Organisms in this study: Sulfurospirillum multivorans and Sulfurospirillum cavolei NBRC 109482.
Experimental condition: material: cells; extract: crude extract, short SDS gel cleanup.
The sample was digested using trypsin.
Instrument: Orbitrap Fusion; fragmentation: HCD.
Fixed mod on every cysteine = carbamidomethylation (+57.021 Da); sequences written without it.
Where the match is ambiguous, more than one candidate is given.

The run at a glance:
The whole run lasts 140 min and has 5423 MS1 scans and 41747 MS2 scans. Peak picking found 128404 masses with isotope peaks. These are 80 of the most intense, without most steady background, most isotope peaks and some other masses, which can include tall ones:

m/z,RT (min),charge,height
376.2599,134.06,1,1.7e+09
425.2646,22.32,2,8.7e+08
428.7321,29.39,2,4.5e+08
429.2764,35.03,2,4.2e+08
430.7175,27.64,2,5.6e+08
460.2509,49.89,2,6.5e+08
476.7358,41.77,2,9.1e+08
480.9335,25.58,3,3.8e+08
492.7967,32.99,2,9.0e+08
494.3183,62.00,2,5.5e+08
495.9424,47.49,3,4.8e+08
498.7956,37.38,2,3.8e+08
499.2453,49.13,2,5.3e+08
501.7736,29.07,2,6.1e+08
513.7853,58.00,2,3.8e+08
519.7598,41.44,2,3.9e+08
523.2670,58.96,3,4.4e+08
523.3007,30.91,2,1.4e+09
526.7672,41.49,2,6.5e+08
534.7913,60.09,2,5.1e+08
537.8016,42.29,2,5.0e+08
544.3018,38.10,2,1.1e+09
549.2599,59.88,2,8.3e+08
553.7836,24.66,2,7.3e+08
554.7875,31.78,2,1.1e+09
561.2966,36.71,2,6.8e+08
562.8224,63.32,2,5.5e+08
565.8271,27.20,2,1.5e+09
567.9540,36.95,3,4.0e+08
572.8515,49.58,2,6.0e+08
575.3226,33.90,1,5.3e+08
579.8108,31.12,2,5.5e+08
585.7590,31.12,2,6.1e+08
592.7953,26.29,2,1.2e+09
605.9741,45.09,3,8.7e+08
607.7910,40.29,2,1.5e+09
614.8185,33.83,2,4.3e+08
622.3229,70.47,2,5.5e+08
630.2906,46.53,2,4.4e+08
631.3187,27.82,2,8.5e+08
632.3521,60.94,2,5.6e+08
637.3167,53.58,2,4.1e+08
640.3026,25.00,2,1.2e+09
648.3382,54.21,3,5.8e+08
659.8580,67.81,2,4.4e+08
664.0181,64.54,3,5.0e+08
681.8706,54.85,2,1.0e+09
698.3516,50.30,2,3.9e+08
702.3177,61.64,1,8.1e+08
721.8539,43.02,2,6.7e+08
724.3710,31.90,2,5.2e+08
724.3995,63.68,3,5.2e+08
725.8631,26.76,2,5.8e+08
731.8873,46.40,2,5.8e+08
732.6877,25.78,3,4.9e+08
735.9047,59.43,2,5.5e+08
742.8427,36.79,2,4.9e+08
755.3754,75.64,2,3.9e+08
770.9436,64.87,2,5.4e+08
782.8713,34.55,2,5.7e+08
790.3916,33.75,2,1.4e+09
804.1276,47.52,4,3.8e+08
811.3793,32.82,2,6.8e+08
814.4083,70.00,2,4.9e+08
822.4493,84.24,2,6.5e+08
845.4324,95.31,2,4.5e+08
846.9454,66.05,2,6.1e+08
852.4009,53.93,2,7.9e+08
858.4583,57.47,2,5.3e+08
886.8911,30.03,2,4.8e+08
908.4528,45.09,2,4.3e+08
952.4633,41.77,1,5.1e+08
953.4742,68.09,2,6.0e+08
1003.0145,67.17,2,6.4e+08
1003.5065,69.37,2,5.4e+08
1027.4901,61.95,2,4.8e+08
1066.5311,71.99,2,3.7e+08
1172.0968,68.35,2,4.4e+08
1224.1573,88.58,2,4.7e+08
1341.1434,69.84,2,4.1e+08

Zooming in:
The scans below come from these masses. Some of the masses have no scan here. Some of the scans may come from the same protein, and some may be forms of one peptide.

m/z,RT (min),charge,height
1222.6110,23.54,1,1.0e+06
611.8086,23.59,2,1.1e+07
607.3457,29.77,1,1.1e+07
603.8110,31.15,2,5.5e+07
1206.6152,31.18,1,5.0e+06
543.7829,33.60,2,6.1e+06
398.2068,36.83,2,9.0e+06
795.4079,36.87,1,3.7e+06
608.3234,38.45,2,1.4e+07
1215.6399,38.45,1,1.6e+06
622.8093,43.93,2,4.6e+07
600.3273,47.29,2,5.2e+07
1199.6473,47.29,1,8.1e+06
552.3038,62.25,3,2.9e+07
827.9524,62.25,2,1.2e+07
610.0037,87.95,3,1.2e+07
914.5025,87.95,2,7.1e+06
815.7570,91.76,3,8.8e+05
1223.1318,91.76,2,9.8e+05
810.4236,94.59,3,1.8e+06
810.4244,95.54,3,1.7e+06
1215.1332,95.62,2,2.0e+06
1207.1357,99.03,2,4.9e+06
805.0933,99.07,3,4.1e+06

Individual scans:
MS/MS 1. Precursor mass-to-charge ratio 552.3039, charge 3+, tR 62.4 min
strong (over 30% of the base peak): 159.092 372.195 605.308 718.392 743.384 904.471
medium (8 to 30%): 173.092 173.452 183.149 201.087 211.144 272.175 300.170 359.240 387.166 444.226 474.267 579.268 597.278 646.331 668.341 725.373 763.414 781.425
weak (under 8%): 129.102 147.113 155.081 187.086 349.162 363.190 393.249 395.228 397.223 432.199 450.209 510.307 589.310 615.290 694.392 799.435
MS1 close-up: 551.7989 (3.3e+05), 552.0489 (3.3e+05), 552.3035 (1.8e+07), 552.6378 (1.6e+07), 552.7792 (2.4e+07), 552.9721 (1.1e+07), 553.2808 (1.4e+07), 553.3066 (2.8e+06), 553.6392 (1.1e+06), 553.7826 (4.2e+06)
What each peak is: y1 at 147.11 | y3 at 395.23 | y5 at 589.31 | y6 at 646.33 | y7 at 743.38 | y7^2 at 372.20 | b2 at 211.14 | b4 at 510.31 | b7 at 799.44 | y1-H2O at 129.10 | y7-H2O at 725.37 | y7-H2O^2 at 363.19 | b6-H2O at 694.39 | b7-H2O at 781.43 | a2 at 183.15 | internal PG at 155.08 | internal LW-CO at 272.18 | internal LW at 300.17 | internal PGGH at 349.16 | internal PLW at 397.22 | internal PGGHT at 450.21 | internal PGGHTF at 597.28 | immonium W at 159.09
Match: LPLWTTSLPGGHTFK
How sure: 99%
Looks chimeric with: AEWIMDLAR, 2+, precursor 552.78. Ions: b2 at 201.09 | y3 at 359.24 | b3 at 387.17 | y4 at 474.27 | y5 at 605.31 | y6 at 718.39 | y7 at 904.47

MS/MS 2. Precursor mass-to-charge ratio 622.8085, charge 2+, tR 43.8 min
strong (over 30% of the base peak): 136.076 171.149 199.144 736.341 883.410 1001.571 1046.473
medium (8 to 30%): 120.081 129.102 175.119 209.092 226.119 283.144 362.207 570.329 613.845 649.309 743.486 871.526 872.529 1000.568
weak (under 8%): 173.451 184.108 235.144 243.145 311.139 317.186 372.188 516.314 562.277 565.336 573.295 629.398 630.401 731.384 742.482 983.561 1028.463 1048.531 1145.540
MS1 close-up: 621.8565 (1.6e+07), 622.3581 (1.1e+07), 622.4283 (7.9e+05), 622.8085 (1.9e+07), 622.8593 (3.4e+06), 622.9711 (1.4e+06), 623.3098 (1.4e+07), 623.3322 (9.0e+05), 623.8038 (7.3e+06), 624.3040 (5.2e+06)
What each peak is: y1 at 175.12 | y4 at 562.28 | y5 at 649.31 | y6 at 736.34 | y7 at 883.41 | y8 at 1046.47 | y9 at 1145.54 | b2 at 199.14 | b3 at 362.21 | y8-H2O at 1028.46 | a2 at 171.15 | internal YF-CO at 283.14 | internal YF at 311.14 | immonium F at 120.08 | immonium Y at 136.08
Match: VVYFSSCLNR
How sure: 80%
Lower-ranked matches: VVYFSSCINR [15%]

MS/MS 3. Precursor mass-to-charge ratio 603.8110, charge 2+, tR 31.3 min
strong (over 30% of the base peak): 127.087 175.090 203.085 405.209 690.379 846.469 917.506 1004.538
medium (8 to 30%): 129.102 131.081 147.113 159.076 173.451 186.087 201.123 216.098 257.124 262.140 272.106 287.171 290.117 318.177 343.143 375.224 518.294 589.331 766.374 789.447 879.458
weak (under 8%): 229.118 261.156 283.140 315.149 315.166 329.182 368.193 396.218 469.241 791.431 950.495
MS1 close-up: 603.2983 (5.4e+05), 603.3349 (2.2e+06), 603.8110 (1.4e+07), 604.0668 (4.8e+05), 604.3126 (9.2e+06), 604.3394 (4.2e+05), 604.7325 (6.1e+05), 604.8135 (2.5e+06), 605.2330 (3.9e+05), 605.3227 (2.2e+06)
What each peak is: y1 at 147.11 | y2 at 261.16 | y3 at 318.18 | y4 at 405.21 | y5 at 518.29 | y6 at 589.33 | y7 at 690.38 | y8 at 789.45 | y9 at 846.47 | y10 at 917.51 | y11 at 1004.54 | b2 at 203.09 | b3 at 290.12 | y1-H2O at 129.10 | b3-H2O at 272.11 | b4-H2O at 343.14 | a2 at 175.09 | internal SA-CO at 131.08 | internal SA at 159.08 | internal VT at 201.12 | internal SAG at 216.10 | internal SAGV at 315.17 | internal AGVT at 329.18
Match: AMSAGVTALSGNK
How sure: 99%

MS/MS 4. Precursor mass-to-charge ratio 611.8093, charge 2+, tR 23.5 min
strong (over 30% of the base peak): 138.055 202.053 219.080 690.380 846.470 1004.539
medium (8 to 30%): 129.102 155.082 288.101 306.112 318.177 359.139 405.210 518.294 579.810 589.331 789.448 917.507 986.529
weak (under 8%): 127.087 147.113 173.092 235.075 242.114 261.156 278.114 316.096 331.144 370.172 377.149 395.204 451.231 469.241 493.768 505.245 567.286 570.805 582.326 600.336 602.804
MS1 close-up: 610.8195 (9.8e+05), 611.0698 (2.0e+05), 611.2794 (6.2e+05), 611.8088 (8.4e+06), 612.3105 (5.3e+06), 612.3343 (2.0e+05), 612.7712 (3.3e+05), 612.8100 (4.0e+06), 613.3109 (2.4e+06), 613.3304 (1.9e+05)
Relative to scan 3, this peptide measures about 16.00 Da heavier. Shared peaks include scan 3's y4, y5, y6, y7, y8, y9, y10 and y11. Moved by the same mass: that scan's b2 to 219.08, b3 to 306.11.
What each peak is: y1 at 147.11 | y2 at 261.16 | y3 at 318.18 | y4 at 405.21 | y5 at 518.29 | y6 at 589.33 | y7 at 690.38 | y8 at 789.45 | y9 at 846.47 | y10 at 917.51 | y11 at 1004.54 | b2 at 219.08 | b3 at 306.11 | b4 at 377.15 | y1-H2O at 129.10 | y11-H2O at 986.53 | y11-H2O^2 at 493.77 | y12-H2O^2 at 567.29 | b2-CH4SO at 155.08 | b3-CH4SO at 242.11 | b3-H2O at 288.10 | b4-H2O at 359.14 | b5-CH4SO at 370.17 | b6-CH4SO at 469.24 | a3 at 278.11 | precursor-CH4SO^2 at 579.81 | precursor-H2O^2 at 602.80 | internal TA at 173.09 | internal M(ox)S at 235.08
Match: AM(ox)SAGVTALSGNK
How sure: 99%

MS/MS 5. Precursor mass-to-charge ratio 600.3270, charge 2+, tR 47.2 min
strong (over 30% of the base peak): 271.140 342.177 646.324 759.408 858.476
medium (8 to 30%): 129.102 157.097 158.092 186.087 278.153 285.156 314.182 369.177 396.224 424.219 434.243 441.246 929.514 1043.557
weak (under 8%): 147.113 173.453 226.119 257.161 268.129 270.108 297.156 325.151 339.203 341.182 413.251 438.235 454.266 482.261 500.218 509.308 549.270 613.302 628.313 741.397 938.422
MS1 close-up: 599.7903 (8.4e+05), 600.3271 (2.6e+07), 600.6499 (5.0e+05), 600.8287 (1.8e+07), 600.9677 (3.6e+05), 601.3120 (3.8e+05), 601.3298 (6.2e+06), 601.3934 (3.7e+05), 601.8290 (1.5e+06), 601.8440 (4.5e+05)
What each peak is: y1 at 147.11 | y2 at 278.15 | y4 at 434.24 | y5 at 549.27 | y6 at 646.32 | y7 at 759.41 | y8 at 858.48 | y9 at 929.51 | y10 at 1043.56 | b2 at 157.10 | b3 at 271.14 | b4 at 342.18 | b5 at 441.25 | y6-H2O at 628.31 | y7-H2O at 741.40 | b4-NH3 at 325.15 | b5-NH3 at 424.22 | a2 at 129.10 | a4 at 314.18 | a5 at 413.25 | internal NA-CO at 158.09 | internal NA at 186.09 | internal PDG at 270.11 | internal VNA at 285.16 | internal PDGV at 369.18 | internal PDGVM at 500.22
Match: GVNAVIPDGVMK
How sure: 99%

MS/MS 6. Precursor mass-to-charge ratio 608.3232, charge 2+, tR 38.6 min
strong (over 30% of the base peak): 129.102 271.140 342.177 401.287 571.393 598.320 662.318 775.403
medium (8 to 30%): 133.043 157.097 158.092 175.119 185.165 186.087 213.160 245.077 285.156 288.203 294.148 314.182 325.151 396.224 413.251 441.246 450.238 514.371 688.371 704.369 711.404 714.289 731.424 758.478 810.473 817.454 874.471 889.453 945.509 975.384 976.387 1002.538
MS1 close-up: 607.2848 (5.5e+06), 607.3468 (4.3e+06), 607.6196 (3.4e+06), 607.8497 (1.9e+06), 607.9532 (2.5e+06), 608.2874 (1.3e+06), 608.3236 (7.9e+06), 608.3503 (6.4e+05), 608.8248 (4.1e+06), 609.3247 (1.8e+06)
Compared with scan 5, the neutral mass is about 15.99 Da heavier. Shared peaks include scan 5's b2, b3, b4 and b5. Moved by the same mass: scan 5's y2 to 294.15, y4 to 450.24, y6 to 662.32, y7 to 775.40, y8 to 874.47.
What each peak is: y2 at 294.15 | y4 at 450.24 | y6 at 662.32 | y7 at 775.40 | y8 at 874.47 | y9 at 945.51 | b2 at 157.10 | b3 at 271.14 | b4 at 342.18 | b5 at 441.25 | y6-CH4SO at 598.32 | y7-CH4SO at 711.40 | y8-CH4SO at 810.47 | b4-NH3 at 325.15 | a2 at 129.10 | a4 at 314.18 | a5 at 413.25 | internal NA-CO at 158.09 | internal VI-CO at 185.17 | internal NA at 186.09 | internal VI at 213.16 | internal VNA at 285.16
Match: GVNAVIPDGVM(ox)K
How sure: 99%
Looks chimeric with: EMERGEAGDNCGILLR, 3+, precursor 607.29. Ions: y1 at 175.12 | y2 at 288.20 | y3 at 401.29 | y4 at 514.37 | y5 at 571.39 | y6 at 731.42 | b9 at 975.38

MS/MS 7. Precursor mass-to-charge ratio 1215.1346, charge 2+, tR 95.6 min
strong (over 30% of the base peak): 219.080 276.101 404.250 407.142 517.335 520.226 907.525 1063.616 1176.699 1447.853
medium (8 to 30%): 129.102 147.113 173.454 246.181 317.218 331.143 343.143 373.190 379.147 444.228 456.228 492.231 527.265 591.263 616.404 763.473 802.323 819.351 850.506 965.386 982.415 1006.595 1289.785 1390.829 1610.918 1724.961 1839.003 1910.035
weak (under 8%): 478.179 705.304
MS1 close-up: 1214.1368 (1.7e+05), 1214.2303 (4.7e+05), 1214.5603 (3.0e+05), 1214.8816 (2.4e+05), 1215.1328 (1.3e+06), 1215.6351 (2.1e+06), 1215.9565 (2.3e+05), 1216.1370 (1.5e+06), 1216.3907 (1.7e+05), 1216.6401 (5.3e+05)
What each peak is: y1 at 147.11 | y2 at 246.18 | y3 at 317.22 | y4 at 404.25 | y5 at 517.34 | y6 at 616.40 | y7 at 763.47 | y8 at 850.51 | y9 at 907.53 | y10 at 1006.60 | y11 at 1063.62 | y12 at 1176.70 | y13 at 1289.79 | y14 at 1390.83 | y15 at 1447.85 | y16 at 1610.92 | y17 at 1724.96 | y18 at 1839.00 | y19 at 1910.04 | b2 at 219.08 | b3 at 276.10 | b4 at 407.14 | b5 at 520.23 | b6 at 591.26 | b7 at 705.30 | b8 at 819.35 | b9 at 982.42 | y1-H2O at 129.10 | b4-CH4SO at 343.14 | b5-CH4SO at 456.23 | b6-CH4SO at 527.27 | b8-NH3 at 802.32 | b9-NH3 at 965.39 | a4 at 379.15 | a5 at 492.23 | internal AGMI at 373.19
Match: M(ox)AGMIANNYGTILGVGSFVLSAVK
How sure: 99%

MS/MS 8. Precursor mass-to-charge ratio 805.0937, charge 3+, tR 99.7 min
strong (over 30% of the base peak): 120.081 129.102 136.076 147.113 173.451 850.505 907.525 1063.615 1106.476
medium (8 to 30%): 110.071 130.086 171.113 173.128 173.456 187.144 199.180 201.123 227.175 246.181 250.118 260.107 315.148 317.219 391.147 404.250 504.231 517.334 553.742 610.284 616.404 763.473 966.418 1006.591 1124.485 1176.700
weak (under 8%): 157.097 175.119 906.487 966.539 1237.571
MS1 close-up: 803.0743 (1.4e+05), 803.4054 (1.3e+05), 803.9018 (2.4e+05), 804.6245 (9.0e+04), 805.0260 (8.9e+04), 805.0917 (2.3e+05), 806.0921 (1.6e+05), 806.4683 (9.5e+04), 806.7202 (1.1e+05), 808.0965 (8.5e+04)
Compared with scan 7, this peptide measures about 16.00 Da lighter. The peaks in common include that scan's y5, y6, y7, y8, y9, y10, y11 and y12. Moved by the same mass: that scan's b3 to 260.11, b4 to 391.15, b5 to 504.23, b9 to 966.42.
What each peak is: y1 at 147.11 | y2 at 246.18 | y3 at 317.22 | y4 at 404.25 | y5 at 517.33 | y6 at 616.40 | y7 at 763.47 | y8 at 850.51 | y9 at 907.53 | y10 at 1006.59 | y11 at 1063.62 | y12 at 1176.70 | b3 at 260.11 | b4 at 391.15 | b5 at 504.23 | b9 at 966.42 | b11 at 1124.49 | b12 at 1237.57 | y1-H2O at 129.10 | y1-NH3 at 130.09 | b11-H2O at 1106.48 | internal GV at 157.10 | internal LG at 171.11 | internal LS-CO at 173.13 | internal IL-CO at 199.18 | internal LS at 201.12 | internal IL at 227.18 | immonium F at 120.08 | immonium Y at 136.08
Match: MAGMIANNYGTILGVGSFVLSAVK
How sure: 99%

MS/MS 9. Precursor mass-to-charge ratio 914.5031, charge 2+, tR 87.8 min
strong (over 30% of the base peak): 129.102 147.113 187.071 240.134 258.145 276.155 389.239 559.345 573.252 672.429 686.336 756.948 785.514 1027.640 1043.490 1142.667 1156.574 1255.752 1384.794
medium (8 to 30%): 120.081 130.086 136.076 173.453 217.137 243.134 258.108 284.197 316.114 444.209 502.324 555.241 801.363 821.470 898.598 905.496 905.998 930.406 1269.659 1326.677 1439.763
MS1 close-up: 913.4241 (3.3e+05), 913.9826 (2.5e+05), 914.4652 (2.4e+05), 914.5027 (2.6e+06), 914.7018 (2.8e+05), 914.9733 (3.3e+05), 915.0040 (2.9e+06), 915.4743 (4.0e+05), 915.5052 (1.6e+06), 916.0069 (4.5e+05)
What each peak is: y1 at 147.11 | y2 at 276.16 | y3 at 389.24 | y4 at 502.32 | y5 at 559.35 | y6 at 672.43 | y7 at 785.51 | y8 at 898.60 | y9 at 1027.64 | y10 at 1142.67 | y11 at 1255.75 | y12 at 1384.79 | y13^2 at 756.95 | y14^2 at 821.47 | b2 at 187.07 | b3 at 316.11 | b4 at 444.21 | b5 at 573.25 | b6 at 686.34 | b7 at 801.36 | b8 at 930.41 | b9 at 1043.49 | b10 at 1156.57 | b11 at 1269.66 | b12 at 1326.68 | b13 at 1439.76 | y1-H2O at 129.10 | y1-NH3 at 130.09 | y2-H2O at 258.15 | b5-H2O at 555.24 | precursor-H2O^2 at 905.50 | internal EL at 243.13 | internal IIG at 284.20 | precursor-H2O^2 13C at 906.00
Match: GEEKELDELIIGILEK
How sure: 99%

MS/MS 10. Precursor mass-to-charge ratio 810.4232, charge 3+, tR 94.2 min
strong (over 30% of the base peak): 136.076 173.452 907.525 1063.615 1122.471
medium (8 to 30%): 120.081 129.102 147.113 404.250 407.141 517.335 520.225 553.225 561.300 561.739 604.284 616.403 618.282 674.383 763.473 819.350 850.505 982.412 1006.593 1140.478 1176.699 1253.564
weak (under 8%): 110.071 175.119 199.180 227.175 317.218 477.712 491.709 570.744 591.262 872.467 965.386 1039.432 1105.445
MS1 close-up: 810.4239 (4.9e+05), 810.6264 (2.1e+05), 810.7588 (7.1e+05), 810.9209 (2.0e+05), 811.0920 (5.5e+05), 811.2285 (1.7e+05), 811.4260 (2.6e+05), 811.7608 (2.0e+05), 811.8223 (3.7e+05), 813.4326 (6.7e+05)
The same neutral mass as scan 7, in a different charge state. Shared peaks include scan 7's y5, y6, y7, y8, y9, y10, y11 and y12.
What each peak is: y1 at 147.11 | y3 at 317.22 | y4 at 404.25 | y5 at 517.34 | y6 at 616.40 | y7 at 763.47 | y8 at 850.51 | y9 at 907.53 | y10 at 1006.59 | y11 at 1063.62 | y12 at 1176.70 | b4 at 407.14 | b5 at 520.23 | b6 at 591.26 | b8 at 819.35 | b9 at 982.41 | b10 at 1039.43 | b11 at 1140.48 | b12 at 1253.56 | y1-H2O at 129.10 | b9-NH3 at 965.39 | b11-H2O at 1122.47 | internal IL-CO at 199.18 | internal IL at 227.18 | immonium F at 120.08 | immonium Y at 136.08
Match: M(ox)AGMIANNYGTILGVGSFVLSAVK
How sure: 80%
Lower-ranked matches: MAGM(ox)IANNYGTILGVGSFVLSAVK [20%]

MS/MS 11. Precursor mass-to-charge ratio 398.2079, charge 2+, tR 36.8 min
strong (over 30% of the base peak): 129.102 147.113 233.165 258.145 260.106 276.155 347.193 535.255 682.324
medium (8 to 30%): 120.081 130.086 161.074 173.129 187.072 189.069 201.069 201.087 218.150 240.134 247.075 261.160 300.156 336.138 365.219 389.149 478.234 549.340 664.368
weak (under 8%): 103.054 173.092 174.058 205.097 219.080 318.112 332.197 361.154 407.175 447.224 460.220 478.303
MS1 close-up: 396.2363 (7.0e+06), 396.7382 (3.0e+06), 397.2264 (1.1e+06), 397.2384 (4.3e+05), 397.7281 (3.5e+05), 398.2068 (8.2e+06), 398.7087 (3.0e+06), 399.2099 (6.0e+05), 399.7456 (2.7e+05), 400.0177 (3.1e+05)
What each peak is: y1 at 147.11 | y2 at 276.16 | y3 at 347.19 | y4 at 478.23 | y5 at 535.26 | y6 at 682.32 | b2 at 261.16 | y1-H2O at 129.10 | y1-NH3 at 130.09 | y2-H2O at 258.15 | y4-H2O at 460.22 | a2 at 233.17 | internal GM-CO at 161.07 | internal AE-CO at 173.09 | internal GM at 189.07 | internal AE at 201.09 | internal FG at 205.10 | internal GMA at 260.11 | internal FGM at 336.14 | internal GMAE at 389.15 | internal FGMA at 407.18 | immonium F at 120.08
Match: LFGMAEK
How sure: 98%

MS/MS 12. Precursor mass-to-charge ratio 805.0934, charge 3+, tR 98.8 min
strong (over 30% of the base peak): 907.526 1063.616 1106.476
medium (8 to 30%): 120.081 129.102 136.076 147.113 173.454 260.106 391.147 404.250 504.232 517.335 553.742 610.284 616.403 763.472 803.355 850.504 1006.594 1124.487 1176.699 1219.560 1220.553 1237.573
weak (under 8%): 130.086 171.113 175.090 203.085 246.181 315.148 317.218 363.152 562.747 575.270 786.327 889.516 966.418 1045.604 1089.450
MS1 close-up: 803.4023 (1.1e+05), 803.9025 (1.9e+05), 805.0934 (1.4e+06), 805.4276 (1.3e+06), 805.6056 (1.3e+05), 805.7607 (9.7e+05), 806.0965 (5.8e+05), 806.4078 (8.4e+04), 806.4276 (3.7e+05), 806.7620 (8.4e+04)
Same precursor as scan 8. The peaks in common include scan 8's y5, y6, y7, y8, y9, y10, y11 and y12.
What each peak is: y1 at 147.11 | y2 at 246.18 | y3 at 317.22 | y4 at 404.25 | y5 at 517.34 | y6 at 616.40 | y7 at 763.47 | y8 at 850.50 | y9 at 907.53 | y10 at 1006.59 | y11 at 1063.62 | y12 at 1176.70 | b2 at 203.09 | b3 at 260.11 | b4 at 391.15 | b5 at 504.23 | b6 at 575.27 | b8 at 803.36 | b9 at 966.42 | b11 at 1124.49 | b12 at 1237.57 | y1-H2O at 129.10 | y1-NH3 at 130.09 | y9-H2O at 889.52 | y11-H2O at 1045.60 | b8-NH3 at 786.33 | b11-H2O at 1106.48 | b12-H2O at 1219.56 | b12-NH3 at 1220.55 | a2 at 175.09 | a4 at 363.15 | internal LG at 171.11 | immonium F at 120.08 | immonium Y at 136.08
Match: MAGMIANNYGTILGVGSFVLSAVK
How sure: 99%

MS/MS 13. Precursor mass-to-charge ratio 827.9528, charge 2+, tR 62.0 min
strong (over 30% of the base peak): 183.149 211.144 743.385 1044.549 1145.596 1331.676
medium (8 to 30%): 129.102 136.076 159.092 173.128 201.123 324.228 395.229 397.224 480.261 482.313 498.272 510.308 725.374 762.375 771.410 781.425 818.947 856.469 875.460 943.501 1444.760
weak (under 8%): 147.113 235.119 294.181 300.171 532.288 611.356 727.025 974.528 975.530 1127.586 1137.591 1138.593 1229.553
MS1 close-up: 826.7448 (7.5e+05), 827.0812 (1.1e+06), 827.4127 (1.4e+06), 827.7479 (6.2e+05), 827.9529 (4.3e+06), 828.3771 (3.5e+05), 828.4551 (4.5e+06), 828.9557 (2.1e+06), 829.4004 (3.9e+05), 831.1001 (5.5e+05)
The same neutral mass as scan 1, in a different charge state and at about the same time. The peaks in common include that scan's b2, b4, y1, y3 and y7.
What each peak is: y1 at 147.11 | y2 at 294.18 | y3 at 395.23 | y4 at 532.29 | y7 at 743.39 | y8 at 856.47 | y9 at 943.50 | y10 at 1044.55 | y11 at 1145.60 | y12 at 1331.68 | y13 at 1444.76 | y14^2 at 771.41 | b2 at 211.14 | b3 at 324.23 | b4 at 510.31 | b5 at 611.36 | y1-H2O at 129.10 | y7-H2O at 725.37 | y11-H2O at 1127.59 | b7-H2O at 781.43 | a2 at 183.15 | a4 at 482.31 | precursor-H2O^2 at 818.95 | internal SL-CO at 173.13 | internal SL at 201.12 | internal LW at 300.17 | internal PLW at 397.22 | internal PLWT at 498.27 | immonium W at 159.09
Match: LPLWTTSLPGGHTFK
How sure: 99%

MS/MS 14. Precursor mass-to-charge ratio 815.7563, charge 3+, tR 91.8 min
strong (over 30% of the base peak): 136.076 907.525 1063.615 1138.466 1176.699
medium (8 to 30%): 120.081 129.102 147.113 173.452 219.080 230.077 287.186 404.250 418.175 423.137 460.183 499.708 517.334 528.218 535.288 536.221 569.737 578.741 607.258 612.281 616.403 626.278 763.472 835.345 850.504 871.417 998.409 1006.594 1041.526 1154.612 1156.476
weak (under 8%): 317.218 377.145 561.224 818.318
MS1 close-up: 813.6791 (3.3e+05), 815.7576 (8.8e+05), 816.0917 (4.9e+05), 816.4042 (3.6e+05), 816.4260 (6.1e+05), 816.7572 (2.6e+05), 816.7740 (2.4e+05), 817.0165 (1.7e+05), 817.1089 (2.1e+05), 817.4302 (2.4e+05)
Relative to scan 7, this peptide measures about 15.99 Da heavier. Shared peaks include that scan's y5, y6, y7, y8, y9, y10, y11 and y12. Moved by the same mass: that scan's b4 to 423.14, b5 to 536.22, b6 to 607.26, b8 to 835.35, b9 to 998.41.
What each peak is: y1 at 147.11 | y3 at 317.22 | y4 at 404.25 | y5 at 517.33 | y6 at 616.40 | y7 at 763.47 | y8 at 850.50 | y9 at 907.53 | y10 at 1006.59 | y11 at 1063.62 | y12 at 1176.70 | b2 at 219.08 | b4 at 423.14 | b5 at 536.22 | b6 at 607.26 | b8 at 835.35 | b9 at 998.41 | b11 at 1156.48 | y1-H2O at 129.10 | b8-NH3 at 818.32 | b11-H2O at 1138.47 | immonium F at 120.08 | immonium Y at 136.08
Match: M(ox)AGM(ox)IANNYGTILGVGSFVLSAVK
How sure: 99%

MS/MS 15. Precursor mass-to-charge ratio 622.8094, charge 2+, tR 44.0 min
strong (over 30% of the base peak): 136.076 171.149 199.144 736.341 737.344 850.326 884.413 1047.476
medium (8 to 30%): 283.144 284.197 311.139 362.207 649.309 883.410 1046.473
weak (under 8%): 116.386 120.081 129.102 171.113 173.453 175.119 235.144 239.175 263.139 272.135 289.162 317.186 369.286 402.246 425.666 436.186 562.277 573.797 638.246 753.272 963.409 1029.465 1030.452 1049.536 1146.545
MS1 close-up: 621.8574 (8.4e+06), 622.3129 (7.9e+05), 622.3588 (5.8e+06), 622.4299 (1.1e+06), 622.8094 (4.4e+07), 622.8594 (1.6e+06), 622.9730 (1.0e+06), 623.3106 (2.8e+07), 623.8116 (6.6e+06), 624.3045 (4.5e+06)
What each peak is: y1 at 175.12 | y2 at 289.16 | y3 at 402.25 | y4 at 562.28 | y5 at 649.31 | y6 at 736.34 | y7 at 883.41 | y8 at 1046.47 | b2 at 199.14 | b3 at 362.21 | y2-NH3 at 272.14 | a2 at 171.15 | internal VY-CO at 235.14 | internal VY at 263.14 | internal YF-CO at 283.14 | internal YF at 311.14 | immonium F at 120.08 | immonium Y at 136.08
Match: VVYFSSCLNR
How sure: 80%
Lower-ranked matches: VVYFSSCINR [15%]

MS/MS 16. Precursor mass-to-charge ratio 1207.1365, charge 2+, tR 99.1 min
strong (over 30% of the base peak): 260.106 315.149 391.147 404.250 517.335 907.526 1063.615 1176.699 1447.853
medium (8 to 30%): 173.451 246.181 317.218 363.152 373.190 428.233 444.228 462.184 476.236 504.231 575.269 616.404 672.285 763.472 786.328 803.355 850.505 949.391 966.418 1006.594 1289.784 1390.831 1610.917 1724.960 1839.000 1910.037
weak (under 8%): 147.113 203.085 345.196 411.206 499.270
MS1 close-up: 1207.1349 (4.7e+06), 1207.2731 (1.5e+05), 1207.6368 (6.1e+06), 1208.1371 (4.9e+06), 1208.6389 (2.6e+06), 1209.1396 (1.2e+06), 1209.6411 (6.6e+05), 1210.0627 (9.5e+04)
Same neutral mass as scan 12, in a different charge state and at about the same time. Shared peaks include that scan's y5, y6, y7, y8, y9, y10, y11 and y12.
What each peak is: y1 at 147.11 | y2 at 246.18 | y3 at 317.22 | y4 at 404.25 | y5 at 517.34 | y6 at 616.40 | y7 at 763.47 | y8 at 850.51 | y9 at 907.53 | y10 at 1006.59 | y11 at 1063.62 | y12 at 1176.70 | y13 at 1289.78 | y14 at 1390.83 | y15 at 1447.85 | y16 at 1610.92 | y17 at 1724.96 | y18 at 1839.00 | y19 at 1910.04 | b2 at 203.09 | b3 at 260.11 | b4 at 391.15 | b5 at 504.23 | b6 at 575.27 | b8 at 803.36 | b9 at 966.42 | b7-NH3 at 672.29 | b8-NH3 at 786.33 | b9-NH3 at 949.39 | a4 at 363.15 | a5 at 476.24 | internal AGMI at 373.19
Match: MAGMIANNYGTILGVGSFVLSAVK
How sure: 99%

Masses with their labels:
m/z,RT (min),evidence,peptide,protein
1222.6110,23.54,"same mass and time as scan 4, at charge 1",AM(ox)SAGVTALSGNK,D-lactate dehydrogenase (cytochrome) (A0AA86DYV9)
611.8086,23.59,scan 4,AM(ox)SAGVTALSGNK,D-lactate dehydrogenase (cytochrome) (A0AA86DYV9)
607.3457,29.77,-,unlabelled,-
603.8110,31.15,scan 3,AMSAGVTALSGNK,D-lactate dehydrogenase (cytochrome) (A0AA86DYV9)
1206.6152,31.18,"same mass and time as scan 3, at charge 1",AMSAGVTALSGNK,D-lactate dehydrogenase (cytochrome) (A0AA86DYV9)
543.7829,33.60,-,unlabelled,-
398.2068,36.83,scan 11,LFGMAEK,D-lactate dehydrogenase (cytochrome) (A0AA86DYV9)
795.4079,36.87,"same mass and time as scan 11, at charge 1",LFGMAEK,D-lactate dehydrogenase (cytochrome) (A0AA86DYV9)
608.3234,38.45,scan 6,GVNAVIPDGVM(ox)K,D-lactate dehydrogenase (cytochrome) (A0AA86DYV9)
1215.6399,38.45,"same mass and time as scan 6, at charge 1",GVNAVIPDGVM(ox)K,D-lactate dehydrogenase (cytochrome) (A0AA86DYV9)
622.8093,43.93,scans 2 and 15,VVYFSSCLNR (I or L uncertain),D-lactate dehydrogenase (cytochrome) (A0AA86DYV9)
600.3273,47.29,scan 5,GVNAVIPDGVMK,D-lactate dehydrogenase (cytochrome) (A0AA86DYV9)
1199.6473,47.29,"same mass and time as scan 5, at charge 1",GVNAVIPDGVMK,D-lactate dehydrogenase (cytochrome) (A0AA86DYV9)
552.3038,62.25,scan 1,LPLWTTSLPGGHTFK,D-lactate dehydrogenase (cytochrome) (A0AA86DYV9)
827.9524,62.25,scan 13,LPLWTTSLPGGHTFK,D-lactate dehydrogenase (cytochrome) (A0AA86DYV9)
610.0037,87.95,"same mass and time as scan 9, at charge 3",GEEKELDELIIGILEK,D-lactate dehydrogenase (cytochrome) (A0AA86DYV9)
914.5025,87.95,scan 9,GEEKELDELIIGILEK,D-lactate dehydrogenase (cytochrome) (A0AA86DYV9)
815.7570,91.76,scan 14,M(ox)AGM(ox)IANNYGTILGVGSFVLSAVK,D-lactate dehydrogenase (cytochrome) (A0AA86DYV9)
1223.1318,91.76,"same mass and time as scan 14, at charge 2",M(ox)AGM(ox)IANNYGTILGVGSFVLSAVK,D-lactate dehydrogenase (cytochrome) (A0AA86DYV9)
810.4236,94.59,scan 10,M(ox)AGMIANNYGTILGVGSFVLSAVK (site uncertain),D-lactate dehydrogenase (cytochrome) (A0AA86DYV9)
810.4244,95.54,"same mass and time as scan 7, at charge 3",M(ox)AGMIANNYGTILGVGSFVLSAVK,D-lactate dehydrogenase (cytochrome) (A0AA86DYV9)
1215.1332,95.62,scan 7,M(ox)AGMIANNYGTILGVGSFVLSAVK,D-lactate dehydrogenase (cytochrome) (A0AA86DYV9)
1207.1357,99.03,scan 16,MAGMIANNYGTILGVGSFVLSAVK,D-lactate dehydrogenase (cytochrome) (A0AA86DYV9)
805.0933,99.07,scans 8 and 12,MAGMIANNYGTILGVGSFVLSAVK,D-lactate dehydrogenase (cytochrome) (A0AA86DYV9)

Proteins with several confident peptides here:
- Scans 1, 2, 3, 4, 5, 6, 7, 8, 9, 10, 11, 12, 13, 14, 15 and 16: 7 peptides of D-lactate dehydrogenase (cytochrome) (SMUL_0787, A0AA86DYV9). These scans cover residues 637-700, 705-721 and 730-745 of its 941 residues.